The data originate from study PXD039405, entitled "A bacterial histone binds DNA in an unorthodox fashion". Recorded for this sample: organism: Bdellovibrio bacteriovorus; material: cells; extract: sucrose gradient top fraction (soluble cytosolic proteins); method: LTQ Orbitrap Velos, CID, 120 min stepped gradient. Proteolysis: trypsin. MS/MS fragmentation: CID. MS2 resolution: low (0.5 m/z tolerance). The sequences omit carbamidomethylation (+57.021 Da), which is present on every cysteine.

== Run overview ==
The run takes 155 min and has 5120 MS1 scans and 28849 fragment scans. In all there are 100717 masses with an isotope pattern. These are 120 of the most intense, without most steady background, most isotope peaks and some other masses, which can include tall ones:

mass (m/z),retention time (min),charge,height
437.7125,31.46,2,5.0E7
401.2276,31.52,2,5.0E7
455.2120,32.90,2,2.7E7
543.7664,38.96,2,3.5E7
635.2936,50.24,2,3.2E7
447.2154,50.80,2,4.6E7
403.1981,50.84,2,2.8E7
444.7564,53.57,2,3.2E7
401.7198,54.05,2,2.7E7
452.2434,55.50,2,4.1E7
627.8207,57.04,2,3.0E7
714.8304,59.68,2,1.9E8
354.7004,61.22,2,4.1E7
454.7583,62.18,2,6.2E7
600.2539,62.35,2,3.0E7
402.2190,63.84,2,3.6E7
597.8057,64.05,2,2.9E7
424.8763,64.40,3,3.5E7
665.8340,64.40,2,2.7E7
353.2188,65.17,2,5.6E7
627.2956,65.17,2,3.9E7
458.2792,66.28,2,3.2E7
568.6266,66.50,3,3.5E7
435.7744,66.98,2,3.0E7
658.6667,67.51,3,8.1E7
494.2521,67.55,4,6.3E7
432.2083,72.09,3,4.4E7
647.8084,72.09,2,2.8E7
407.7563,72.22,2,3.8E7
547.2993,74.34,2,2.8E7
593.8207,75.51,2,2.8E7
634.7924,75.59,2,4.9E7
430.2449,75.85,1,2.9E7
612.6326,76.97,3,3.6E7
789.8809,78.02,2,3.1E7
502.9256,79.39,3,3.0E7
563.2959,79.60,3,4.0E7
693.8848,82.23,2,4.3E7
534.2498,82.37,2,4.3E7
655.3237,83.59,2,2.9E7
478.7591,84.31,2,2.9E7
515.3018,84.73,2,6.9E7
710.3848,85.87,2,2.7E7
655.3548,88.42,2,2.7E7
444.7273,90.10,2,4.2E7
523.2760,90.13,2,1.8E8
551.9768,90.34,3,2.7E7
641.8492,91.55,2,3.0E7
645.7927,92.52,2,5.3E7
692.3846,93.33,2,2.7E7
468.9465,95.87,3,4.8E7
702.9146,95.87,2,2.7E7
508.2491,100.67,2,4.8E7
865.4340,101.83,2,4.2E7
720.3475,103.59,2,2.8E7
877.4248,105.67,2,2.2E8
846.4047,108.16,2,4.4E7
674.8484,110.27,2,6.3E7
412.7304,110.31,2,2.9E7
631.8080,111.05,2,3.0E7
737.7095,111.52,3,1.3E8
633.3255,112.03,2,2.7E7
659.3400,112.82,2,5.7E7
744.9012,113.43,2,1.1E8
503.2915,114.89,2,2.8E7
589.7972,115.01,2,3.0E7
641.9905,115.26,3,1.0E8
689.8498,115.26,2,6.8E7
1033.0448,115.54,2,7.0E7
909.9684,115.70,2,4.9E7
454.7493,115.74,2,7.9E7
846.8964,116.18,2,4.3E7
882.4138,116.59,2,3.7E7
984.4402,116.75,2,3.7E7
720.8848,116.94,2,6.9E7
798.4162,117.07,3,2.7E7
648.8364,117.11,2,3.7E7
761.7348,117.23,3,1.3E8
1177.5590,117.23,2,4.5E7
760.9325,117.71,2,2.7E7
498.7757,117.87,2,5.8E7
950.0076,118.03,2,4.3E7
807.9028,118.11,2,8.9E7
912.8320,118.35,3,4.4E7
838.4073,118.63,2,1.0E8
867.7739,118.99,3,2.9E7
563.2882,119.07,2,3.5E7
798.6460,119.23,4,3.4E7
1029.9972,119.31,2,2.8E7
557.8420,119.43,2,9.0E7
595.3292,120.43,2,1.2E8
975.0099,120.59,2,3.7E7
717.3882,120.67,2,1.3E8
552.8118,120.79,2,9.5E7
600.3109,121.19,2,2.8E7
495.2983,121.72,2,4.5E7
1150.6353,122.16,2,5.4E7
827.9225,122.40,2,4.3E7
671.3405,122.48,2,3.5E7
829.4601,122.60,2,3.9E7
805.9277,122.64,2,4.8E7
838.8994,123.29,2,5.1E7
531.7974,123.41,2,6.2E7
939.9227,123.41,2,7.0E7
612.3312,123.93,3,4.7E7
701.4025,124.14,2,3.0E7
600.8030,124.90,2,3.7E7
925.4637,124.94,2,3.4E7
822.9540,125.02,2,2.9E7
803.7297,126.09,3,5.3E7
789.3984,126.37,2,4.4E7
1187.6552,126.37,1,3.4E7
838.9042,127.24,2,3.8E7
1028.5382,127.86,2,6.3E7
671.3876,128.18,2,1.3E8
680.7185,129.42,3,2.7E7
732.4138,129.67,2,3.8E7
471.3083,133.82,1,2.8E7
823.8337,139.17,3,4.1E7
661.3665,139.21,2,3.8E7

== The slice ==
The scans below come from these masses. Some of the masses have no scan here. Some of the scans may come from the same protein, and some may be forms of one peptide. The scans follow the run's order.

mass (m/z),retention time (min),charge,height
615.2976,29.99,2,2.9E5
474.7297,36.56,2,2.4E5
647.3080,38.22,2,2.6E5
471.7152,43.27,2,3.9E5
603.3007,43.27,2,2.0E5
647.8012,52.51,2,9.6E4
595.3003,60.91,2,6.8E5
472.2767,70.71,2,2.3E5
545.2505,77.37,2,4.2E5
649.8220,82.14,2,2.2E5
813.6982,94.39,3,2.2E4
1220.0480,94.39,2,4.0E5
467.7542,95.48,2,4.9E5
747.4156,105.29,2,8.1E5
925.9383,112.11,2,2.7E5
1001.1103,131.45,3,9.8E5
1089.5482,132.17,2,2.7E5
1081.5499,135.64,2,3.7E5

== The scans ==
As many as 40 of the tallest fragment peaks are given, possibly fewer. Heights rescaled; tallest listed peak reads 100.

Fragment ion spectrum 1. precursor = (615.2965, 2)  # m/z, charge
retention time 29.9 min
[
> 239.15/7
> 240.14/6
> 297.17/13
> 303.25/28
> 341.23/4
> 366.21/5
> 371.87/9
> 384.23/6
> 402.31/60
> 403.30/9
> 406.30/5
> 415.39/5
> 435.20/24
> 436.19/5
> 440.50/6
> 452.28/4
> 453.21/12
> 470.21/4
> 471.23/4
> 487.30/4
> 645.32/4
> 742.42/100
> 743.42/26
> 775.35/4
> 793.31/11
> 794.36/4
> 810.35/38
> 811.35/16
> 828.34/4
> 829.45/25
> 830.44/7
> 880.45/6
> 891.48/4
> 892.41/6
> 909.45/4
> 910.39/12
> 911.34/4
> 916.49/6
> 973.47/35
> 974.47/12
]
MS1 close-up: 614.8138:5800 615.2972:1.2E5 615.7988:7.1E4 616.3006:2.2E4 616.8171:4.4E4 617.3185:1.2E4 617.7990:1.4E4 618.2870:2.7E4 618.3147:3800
ID: QQGSSPQDVGAR - almost certain, 99%
Marked peaks:
303.25: y3
402.31: y4
645.32: y6
742.42: y7
371.87: y7^2
829.45: y8
415.39: y8^2
916.49: y9
973.47: y10
487.30: y10^2
828.34: b8
239.15: b2-H2O
297.17: b3-NH3
470.21: b5-H2O
471.23: b5-NH3
810.35: b8-H2O
909.45: b9-H2O
910.39: b9-NH3
403.30: y4 13C
743.42: y7 13C
830.44: y8 13C
911.34: b9-NH3 13C
974.47: y10 13C

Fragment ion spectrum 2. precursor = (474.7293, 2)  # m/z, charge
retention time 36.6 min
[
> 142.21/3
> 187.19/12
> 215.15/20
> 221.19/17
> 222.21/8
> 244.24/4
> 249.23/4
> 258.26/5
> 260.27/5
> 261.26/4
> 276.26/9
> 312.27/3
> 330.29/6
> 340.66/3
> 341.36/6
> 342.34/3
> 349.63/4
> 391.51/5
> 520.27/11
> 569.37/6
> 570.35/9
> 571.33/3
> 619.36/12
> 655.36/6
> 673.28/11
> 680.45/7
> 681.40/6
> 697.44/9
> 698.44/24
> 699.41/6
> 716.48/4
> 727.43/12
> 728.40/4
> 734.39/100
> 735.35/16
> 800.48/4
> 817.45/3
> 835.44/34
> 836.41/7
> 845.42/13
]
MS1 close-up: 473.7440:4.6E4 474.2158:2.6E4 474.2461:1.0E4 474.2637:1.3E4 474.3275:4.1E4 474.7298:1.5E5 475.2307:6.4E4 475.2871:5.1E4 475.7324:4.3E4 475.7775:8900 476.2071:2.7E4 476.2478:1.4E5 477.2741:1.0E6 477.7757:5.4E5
ID: ITDVEDEK - almost certain, 99%
Marked peaks:
276.26: y2
520.27: y4
619.36: y5
734.39: y6
835.44: y7
215.15: b2
330.29: b3
673.28: b6
258.26: y2-H2O
716.48: y6-H2O
817.45: y7-H2O
312.27: b3-H2O
655.36: b6-H2O
187.19: a2
735.35: y6 13C
836.41: y7 13C

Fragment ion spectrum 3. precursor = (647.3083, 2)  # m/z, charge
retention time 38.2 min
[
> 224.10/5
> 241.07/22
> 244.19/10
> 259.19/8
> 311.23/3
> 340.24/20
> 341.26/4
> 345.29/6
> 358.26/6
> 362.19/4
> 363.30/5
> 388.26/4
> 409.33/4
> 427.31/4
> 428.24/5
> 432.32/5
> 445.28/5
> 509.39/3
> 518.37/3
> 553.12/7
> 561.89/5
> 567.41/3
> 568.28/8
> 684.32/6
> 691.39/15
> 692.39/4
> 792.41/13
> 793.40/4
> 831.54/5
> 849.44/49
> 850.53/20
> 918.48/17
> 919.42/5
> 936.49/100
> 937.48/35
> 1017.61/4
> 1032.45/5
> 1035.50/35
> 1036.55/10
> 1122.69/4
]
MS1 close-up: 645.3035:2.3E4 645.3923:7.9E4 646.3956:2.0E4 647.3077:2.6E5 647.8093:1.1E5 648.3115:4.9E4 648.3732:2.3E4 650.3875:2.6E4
ID: NGSVSGTVCSTPK - almost certain, 99%
Marked peaks:
244.19: y2
345.29: y3
432.32: y4
691.39: y6
792.41: y7
849.44: y8
936.49: y9
1035.50: y10
518.37: y10^2
1122.69: y11
561.89: y11^2
259.19: b3
358.26: b4
445.28: b5
831.54: y8-H2O
918.48: y9-H2O
1017.61: y10-H2O
241.07: b3-H2O
340.24: b4-H2O
427.31: b5-H2O
428.24: b5-NH3
684.32: b8-H2O
1032.45: b11-H2O
692.39: y6 13C
793.40: y7 13C
850.53: y8 13C
937.48: y9 13C
1036.55: y10 13C

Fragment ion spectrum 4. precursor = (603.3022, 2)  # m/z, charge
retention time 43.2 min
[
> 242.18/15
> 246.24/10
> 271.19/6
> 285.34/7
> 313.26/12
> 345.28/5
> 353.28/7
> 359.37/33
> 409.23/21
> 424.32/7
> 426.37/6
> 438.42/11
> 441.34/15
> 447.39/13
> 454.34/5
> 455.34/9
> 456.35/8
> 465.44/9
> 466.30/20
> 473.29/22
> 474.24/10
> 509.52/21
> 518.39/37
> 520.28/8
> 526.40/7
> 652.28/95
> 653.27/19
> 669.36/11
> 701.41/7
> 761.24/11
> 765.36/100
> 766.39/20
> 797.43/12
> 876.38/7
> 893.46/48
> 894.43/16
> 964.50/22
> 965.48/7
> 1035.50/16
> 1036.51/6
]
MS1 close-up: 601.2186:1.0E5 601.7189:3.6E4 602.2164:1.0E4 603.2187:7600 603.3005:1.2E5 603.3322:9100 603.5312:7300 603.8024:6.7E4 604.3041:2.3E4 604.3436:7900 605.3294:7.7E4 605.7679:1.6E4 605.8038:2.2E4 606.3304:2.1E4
ID: VAAAQLDQSM[+15.9949]R - almost certain, 99%
Marked peaks:
409.23: y3
652.28: y5
765.36: y6
893.46: y7
447.39: y7^2
964.50: y8
1035.50: y9
518.39: y9^2
242.18: b3
313.26: b4
441.34: b5
669.36: b7
797.43: b8
520.28: y4-NH3
876.38: y7-NH3
438.42: y7-H2O^2
509.52: y9-H2O^2
424.32: b5-NH3
285.34: a4
526.40: a6
653.27: y5 13C
766.39: y6 13C
894.43: y7 13C
965.48: y8 13C
1036.51: y9 13C

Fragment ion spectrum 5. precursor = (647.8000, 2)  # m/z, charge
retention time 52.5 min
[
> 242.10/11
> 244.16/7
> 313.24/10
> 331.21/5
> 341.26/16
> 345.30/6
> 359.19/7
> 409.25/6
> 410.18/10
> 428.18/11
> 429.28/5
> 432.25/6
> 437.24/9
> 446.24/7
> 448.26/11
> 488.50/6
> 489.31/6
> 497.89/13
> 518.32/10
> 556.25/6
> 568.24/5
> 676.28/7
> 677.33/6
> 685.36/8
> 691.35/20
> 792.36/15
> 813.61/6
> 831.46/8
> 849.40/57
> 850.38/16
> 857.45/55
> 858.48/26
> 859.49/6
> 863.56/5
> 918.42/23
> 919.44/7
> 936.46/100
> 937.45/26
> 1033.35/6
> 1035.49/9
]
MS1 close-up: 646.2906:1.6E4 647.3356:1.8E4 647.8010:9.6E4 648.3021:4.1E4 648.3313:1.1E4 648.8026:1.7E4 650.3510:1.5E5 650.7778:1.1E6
Against scan 3, the neutral mass is about 0.98 Da heavier. Recurring here: scan 3's y3, y4, y6, y7, y8, y9, y10 and y10^2.
ID: N[+0.9840]GSVSGTVCSTPK - highly likely, 95%
Marked peaks:
244.16: y2
345.30: y3
432.25: y4
691.35: y6
792.36: y7
849.40: y8
936.46: y9
1035.49: y10
518.32: y10^2
359.19: b4
446.24: b5
831.46: y8-H2O
918.42: y9-H2O
242.10: b3-H2O
341.26: b4-H2O
428.18: b5-H2O
685.36: b8-H2O
1033.35: b11-H2O
331.21: a4
850.38: y8 13C
937.45: y9 13C

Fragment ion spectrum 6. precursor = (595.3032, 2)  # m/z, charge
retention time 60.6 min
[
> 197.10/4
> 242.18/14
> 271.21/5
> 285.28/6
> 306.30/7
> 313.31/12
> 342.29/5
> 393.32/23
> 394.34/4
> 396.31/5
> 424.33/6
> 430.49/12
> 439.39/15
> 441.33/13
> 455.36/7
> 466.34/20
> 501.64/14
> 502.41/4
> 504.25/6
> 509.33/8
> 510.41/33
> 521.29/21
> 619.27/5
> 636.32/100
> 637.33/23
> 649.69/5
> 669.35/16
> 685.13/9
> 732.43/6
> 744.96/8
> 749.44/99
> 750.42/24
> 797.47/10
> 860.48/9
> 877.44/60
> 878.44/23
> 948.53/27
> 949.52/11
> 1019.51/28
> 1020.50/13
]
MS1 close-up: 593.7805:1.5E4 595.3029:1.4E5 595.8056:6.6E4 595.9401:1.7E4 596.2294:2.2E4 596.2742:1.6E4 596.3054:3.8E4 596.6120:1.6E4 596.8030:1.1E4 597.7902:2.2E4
Compared with scan 4, the neutral mass is about 16.00 Da lighter. Shared peaks include that scan's b3, b4, b5, b7 and b8. Shifted by that mass, divided by the ion's charge: that scan's y3 to 393.32, y5 to 636.32, y6 to 749.44, y7 to 877.44, y7^2 to 439.39.
ID: VAAAQLDQSMR - almost certain, 99%
Marked peaks:
306.30: y2
393.32: y3
521.29: y4
636.32: y5
749.44: y6
877.44: y7
439.39: y7^2
948.53: y8
1019.51: y9
510.41: y9^2
242.18: b3
313.31: b4
441.33: b5
669.35: b7
797.47: b8
504.25: y4-NH3
619.27: y5-NH3
732.43: y6-NH3
860.48: y7-NH3
430.49: y7-H2O^2
424.33: b5-NH3
285.28: a4
394.34: y3 13C
637.33: y5 13C
750.42: y6 13C
878.44: y7 13C
949.52: y8 13C
1020.50: y9 13C

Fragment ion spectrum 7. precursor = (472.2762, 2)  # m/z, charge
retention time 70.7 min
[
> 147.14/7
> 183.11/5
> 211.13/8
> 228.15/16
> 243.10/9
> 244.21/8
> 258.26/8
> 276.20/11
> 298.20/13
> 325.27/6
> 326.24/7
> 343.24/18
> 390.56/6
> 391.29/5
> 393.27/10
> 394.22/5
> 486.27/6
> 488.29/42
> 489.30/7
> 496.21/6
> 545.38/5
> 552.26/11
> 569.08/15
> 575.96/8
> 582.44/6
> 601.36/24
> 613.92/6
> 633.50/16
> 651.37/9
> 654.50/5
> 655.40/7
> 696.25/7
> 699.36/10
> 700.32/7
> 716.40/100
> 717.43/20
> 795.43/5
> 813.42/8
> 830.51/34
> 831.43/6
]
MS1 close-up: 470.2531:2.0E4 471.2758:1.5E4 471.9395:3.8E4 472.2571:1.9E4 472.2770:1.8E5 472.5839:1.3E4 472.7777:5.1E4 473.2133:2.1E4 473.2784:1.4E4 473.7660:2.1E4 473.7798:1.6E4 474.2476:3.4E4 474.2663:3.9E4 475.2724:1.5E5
ID: LNDLIVEK - almost certain, 99%
Marked peaks:
147.14: y1
276.20: y2
488.29: y4
601.36: y5
716.40: y6
830.51: y7
228.15: b2
343.24: b3
699.36: y6-NH3
813.42: y7-NH3
211.13: b2-NH3
325.27: b3-H2O
326.24: b3-NH3
552.26: b5-NH3
651.37: b6-NH3
489.30: y4 13C
717.43: y6 13C
831.43: y7 13C

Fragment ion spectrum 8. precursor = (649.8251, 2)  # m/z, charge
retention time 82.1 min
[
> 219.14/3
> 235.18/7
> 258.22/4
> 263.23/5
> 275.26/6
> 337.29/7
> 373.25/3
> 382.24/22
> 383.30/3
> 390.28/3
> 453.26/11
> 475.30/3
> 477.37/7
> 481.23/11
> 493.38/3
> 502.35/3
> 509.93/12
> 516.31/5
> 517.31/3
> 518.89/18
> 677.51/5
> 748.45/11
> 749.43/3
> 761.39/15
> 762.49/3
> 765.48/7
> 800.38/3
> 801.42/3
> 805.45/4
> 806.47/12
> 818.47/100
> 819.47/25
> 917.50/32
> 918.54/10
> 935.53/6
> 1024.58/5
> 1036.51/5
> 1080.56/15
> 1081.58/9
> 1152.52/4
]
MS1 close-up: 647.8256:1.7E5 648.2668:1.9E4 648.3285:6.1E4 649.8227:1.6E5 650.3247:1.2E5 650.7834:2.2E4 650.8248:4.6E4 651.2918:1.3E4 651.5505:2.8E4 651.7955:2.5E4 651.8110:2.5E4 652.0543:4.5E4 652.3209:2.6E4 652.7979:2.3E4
ID: FAYVGNIGSDQK - almost certain, 99%
Marked peaks:
275.26: y2
390.28: y3
477.37: y4
761.39: y7
818.47: y8
917.50: y9
1080.56: y10
219.14: b2
382.24: b3
481.23: b4
765.48: b7
1024.58: b10
1152.52: b11
258.22: y2-NH3
373.25: y3-NH3
516.31: y5-H2O
800.38: y8-H2O
801.42: y8-NH3
748.45: b7-NH3
805.45: b8-NH3
453.26: a4
383.30: b3 13C
749.43: b7-NH3 13C
762.49: y7 13C
819.47: y8 13C
918.54: y9 13C
1081.58: y10 13C

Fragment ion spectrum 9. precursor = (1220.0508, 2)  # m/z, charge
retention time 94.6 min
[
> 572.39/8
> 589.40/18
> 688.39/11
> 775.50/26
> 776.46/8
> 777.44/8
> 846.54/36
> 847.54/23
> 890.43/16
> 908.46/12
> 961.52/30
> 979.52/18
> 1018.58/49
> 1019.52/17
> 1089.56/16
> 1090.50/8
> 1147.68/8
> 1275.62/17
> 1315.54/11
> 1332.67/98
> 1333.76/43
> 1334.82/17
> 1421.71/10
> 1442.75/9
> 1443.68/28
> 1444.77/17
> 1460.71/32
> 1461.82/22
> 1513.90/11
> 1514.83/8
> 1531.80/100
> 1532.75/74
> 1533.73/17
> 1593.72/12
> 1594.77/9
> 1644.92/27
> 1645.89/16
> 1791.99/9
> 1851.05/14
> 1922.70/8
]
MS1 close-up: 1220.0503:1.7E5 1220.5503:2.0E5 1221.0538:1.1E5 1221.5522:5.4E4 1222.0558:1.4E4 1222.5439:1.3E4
ID: GMGASDEFIAQGQEGDASVQAGGTR - almost certain, 99%
Marked peaks:
589.40: y6
688.39: y7
775.50: y8
846.54: y9
1018.58: y11
1332.67: y14
1460.71: y15
1531.80: y16
1644.92: y17
1791.99: y18
908.46: b9
979.52: b10
1421.71: b14
1593.72: b16
572.39: y6-NH3
1442.75: y15-H2O
1443.68: y15-NH3
777.44: b8-H2O
890.43: b9-H2O
1089.56: b11-H2O
961.52: y10 or b10-H2O
1275.62: y13 or b13-NH3
776.46: y8 13C
847.54: y9 13C
1019.52: y11 13C
1333.76: y14 13C
1444.77: y15-NH3 13C
1461.82: y15 13C
1532.75: y16 13C
1594.77: b16 13C
1645.89: y17 13C

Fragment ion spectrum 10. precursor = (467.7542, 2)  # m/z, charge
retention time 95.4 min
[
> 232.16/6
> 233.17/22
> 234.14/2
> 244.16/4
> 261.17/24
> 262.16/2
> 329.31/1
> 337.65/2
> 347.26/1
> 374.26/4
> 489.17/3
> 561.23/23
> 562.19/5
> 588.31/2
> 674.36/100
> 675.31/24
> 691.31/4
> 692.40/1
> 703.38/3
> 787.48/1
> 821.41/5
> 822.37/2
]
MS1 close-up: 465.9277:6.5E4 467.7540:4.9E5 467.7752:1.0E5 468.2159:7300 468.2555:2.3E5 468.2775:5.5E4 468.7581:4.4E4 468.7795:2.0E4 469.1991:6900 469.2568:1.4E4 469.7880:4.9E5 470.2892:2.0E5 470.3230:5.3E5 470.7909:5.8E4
ID: IFLDVDGR - almost certain, 99%
Marked peaks:
232.16: y2
347.26: y3
561.23: y5
674.36: y6
821.41: y7
261.17: b2
374.26: b3
489.17: b4
588.31: b5
703.38: b6
244.16: b2-NH3
233.17: a2
562.19: y5 13C
675.31: y6 13C
822.37: y7 13C

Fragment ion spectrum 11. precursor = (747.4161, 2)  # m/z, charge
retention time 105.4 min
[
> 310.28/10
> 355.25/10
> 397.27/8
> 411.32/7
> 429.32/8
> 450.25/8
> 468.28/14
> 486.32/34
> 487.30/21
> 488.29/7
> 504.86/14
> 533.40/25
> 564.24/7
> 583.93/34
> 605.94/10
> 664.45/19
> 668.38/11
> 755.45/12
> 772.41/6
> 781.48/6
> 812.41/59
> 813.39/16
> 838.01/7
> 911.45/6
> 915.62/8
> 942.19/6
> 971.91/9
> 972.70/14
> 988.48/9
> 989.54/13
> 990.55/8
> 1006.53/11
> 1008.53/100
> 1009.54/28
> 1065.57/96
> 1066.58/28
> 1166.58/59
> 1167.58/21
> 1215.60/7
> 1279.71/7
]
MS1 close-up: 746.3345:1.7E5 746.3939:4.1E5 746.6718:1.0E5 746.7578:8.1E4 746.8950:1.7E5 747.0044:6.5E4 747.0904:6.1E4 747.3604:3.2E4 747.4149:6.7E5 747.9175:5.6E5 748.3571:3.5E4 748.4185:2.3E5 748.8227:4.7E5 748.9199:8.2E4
ID: LTITGPVGSGTLSYK - almost certain, 99%
Marked peaks:
397.27: y3
668.38: y6
755.45: y7
812.41: y8
911.45: y9
1008.53: y10
504.86: y10^2
1065.57: y11
533.40: y11^2
1166.58: y12
583.93: y12^2
1279.71: y13
429.32: b4
486.32: b5
411.32: b4-H2O
468.28: b5-H2O
664.45: b7-H2O
310.28: y2 or b3-H2O
813.39: y8 13C
1009.54: y10 13C
1066.58: y11 13C
1167.58: y12 13C

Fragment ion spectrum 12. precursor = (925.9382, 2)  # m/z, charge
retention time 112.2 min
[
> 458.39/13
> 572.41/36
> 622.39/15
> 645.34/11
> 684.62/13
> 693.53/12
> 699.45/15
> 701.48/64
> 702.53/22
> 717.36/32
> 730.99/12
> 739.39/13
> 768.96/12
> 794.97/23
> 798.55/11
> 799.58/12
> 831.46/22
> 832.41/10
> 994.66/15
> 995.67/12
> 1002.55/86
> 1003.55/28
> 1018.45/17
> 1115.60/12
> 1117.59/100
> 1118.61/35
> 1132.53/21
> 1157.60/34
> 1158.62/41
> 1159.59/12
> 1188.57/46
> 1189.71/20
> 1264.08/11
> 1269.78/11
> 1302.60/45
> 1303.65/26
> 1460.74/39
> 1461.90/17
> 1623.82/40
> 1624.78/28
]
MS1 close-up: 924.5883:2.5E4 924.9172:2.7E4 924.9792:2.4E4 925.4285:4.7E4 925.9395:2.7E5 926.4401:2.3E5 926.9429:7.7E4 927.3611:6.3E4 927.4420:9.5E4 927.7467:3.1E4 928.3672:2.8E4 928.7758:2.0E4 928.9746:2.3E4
ID: QVYGTNADWDENGILR - almost certain, 99%
Marked peaks:
458.39: y4
572.41: y5
701.48: y6
1002.55: y8
1117.59: y9
1188.57: y10
1302.60: y11
1460.74: y13
730.99: y13^2
1623.82: y14
798.55: y7-H2O
693.53: y12-H2O^2
645.34: b6-H2O
717.36: b7-NH3
831.46: b8-H2O
1018.45: b9-NH3
1132.53: b10-H2O
1003.55: y8 13C
1118.61: y9 13C
1189.71: y10 13C
1303.65: y11 13C
1461.90: y13 13C
1624.78: y14 13C

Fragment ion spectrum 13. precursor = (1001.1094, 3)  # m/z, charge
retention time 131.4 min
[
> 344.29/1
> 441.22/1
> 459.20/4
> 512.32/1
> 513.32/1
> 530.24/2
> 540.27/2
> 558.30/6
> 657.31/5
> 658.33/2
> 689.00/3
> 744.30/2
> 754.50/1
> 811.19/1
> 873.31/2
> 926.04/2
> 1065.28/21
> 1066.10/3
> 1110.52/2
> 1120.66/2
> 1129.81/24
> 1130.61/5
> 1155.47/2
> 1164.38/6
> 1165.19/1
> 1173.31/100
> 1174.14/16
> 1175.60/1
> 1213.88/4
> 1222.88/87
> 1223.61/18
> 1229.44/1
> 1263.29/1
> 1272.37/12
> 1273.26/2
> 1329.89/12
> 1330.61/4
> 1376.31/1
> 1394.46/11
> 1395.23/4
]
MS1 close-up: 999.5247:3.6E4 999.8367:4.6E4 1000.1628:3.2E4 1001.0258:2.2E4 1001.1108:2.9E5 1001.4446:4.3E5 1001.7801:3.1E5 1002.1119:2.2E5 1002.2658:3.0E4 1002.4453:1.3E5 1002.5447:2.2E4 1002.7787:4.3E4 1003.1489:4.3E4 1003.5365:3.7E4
ID: DVEDVVSEDYTELMFEHIENNVSCK - almost certain, 99%
Marked peaks:
689.00: y11^2
926.04: y15^2
1065.28: y17^2
1129.81: y18^2
1173.31: y19^2
1222.88: y20^2
1272.37: y21^2
1329.89: y22^2
1394.46: y23^2
459.20: b4
558.30: b5
657.31: b6
744.30: b7
540.27: b5-H2O
530.24: a5
658.33: b6 13C

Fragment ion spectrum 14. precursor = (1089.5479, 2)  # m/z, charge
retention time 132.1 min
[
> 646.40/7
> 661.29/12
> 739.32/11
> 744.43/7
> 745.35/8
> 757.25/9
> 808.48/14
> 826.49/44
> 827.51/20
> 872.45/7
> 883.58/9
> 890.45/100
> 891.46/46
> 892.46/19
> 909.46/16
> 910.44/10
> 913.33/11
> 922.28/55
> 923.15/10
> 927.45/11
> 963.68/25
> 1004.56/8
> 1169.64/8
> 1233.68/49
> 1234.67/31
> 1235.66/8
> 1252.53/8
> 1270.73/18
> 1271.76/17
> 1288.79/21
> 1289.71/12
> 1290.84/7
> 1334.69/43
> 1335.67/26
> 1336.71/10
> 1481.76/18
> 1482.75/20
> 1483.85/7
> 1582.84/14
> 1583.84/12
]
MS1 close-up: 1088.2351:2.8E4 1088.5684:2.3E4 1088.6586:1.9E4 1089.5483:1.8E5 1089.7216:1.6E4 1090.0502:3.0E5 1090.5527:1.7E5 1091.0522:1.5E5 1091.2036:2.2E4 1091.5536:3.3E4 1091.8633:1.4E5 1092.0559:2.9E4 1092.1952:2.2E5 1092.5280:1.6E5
ID: FSTPYTFTFPVPM[+15.9949]ISIEGK - highly likely, 90%
Marked peaks:
646.40: y6
890.45: y8
1233.68: y11
1334.69: y12
1481.76: y13
1582.84: y14
922.28: y16^2
872.45: y8-H2O
963.68: y17-H2O^2
826.49: b7-H2O
927.45: b8-H2O
827.51: b7-H2O 13C
891.46: y8 13C
1234.67: y11 13C
1335.67: y12 13C
1482.75: y13 13C
1583.84: y14 13C

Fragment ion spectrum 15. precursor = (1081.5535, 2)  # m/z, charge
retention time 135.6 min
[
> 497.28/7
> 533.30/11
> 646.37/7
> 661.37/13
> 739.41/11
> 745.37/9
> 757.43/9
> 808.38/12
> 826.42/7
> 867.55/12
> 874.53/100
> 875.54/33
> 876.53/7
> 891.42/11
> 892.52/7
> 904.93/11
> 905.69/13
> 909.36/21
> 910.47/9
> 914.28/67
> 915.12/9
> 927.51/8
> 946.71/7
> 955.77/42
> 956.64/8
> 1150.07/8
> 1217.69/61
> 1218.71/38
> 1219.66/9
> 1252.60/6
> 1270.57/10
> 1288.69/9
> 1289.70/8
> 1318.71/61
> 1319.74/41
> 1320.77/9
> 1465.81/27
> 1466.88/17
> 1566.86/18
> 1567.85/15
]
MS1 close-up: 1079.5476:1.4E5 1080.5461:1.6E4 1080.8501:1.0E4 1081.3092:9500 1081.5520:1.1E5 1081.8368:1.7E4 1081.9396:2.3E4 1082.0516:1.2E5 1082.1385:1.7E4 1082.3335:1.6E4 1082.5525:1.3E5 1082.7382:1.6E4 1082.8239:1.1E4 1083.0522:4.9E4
Against scan 14, the neutral mass is about 15.99 Da lighter. Shared peaks include that scan's y6. Shifted by that mass: scan 14's y8 to 874.53, y11 to 1217.69, y12 to 1318.71, y13 to 1465.81, y14 to 1566.86.
ID: FSTPYTFTFPVPMISIEGK - highly likely, 90%
Marked peaks:
533.30: y5
646.37: y6
874.53: y8
1217.69: y11
1318.71: y12
1465.81: y13
1566.86: y14
914.28: y16^2
1288.69: b11
955.77: y17-H2O^2
826.42: b7-H2O
927.51: b8-H2O
1270.57: b11-H2O
875.54: y8 13C
1218.71: y11 13C
1289.70: b11 13C
1319.74: y12 13C
1466.88: y13 13C
1567.85: y14 13C

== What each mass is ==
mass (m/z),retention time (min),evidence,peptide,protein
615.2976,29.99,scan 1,QQGSSPQDVGAR,XdhC
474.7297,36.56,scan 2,ITDVEDEK,Uncharacterized protein (Q6MHR3)
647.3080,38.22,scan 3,NGSVSGTVCSTPK,Uncharacterized protein (Q6MI66)
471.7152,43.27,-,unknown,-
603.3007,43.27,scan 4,VAAAQLDQSM[+15.9949]R,Lipoprotein (Q6MIM5)
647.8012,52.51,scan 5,N[+0.9840]GSVSGTVCSTPK,Uncharacterized protein (Q6MI66)
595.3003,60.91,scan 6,VAAAQLDQSMR,Lipoprotein (Q6MIM5)
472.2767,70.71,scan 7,LNDLIVEK,Uncharacterized protein (Q6MHR3)
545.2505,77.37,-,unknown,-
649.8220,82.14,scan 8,FAYVGNIGSDQK,XdhC
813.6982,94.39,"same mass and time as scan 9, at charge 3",GMGASDEFIAQGQEGDASVQAGGTR,Uncharacterized protein (Q6MI66)
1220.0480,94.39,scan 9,GMGASDEFIAQGQEGDASVQAGGTR,Uncharacterized protein (Q6MI66)
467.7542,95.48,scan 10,IFLDVDGR,Lipoprotein (Q6MIM5)
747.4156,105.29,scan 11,LTITGPVGSGTLSYK,Lipoprotein (Q6MIM5)
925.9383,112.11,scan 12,QVYGTNADWDENGILR,Uncharacterized protein (Q6MHR3)
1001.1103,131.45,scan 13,DVEDVVSEDYTELMFEHIENNVSCK,Uncharacterized protein (Q6MI66)
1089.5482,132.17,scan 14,FSTPYTFTFPVPM[+15.9949]ISIEGK,Lipoprotein (Q6MIM5)
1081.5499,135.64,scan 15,FSTPYTFTFPVPMISIEGK,Lipoprotein (Q6MIM5)

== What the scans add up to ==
- Scans 1 and 8: 2 peptides of Putative xanthine dehydrogenase accessory factor (XdhC, Q6MJY1). These scans cover residues 28-39 and 196-207 of its 260 residues.
- Scans 2, 7 and 12: 3 peptides of Uncharacterized protein (Bd3477, Q6MHR3). These scans cover residues 46-53 and 119-142 of its 193 residues.
- Scans 3, 5, 9 and 13: 3 peptides of Uncharacterized protein (Bd3304, Q6MI66). These scans cover residues 88-112, 116-140 and 159-171 of its 717 residues.
- Scans 4, 6, 10, 11, 14 and 15: 4 peptides of Lipoprotein (Bd3129, Q6MIM5). These scans cover residues 67-77, 126-133, 159-177 and 181-195 of its 198 residues.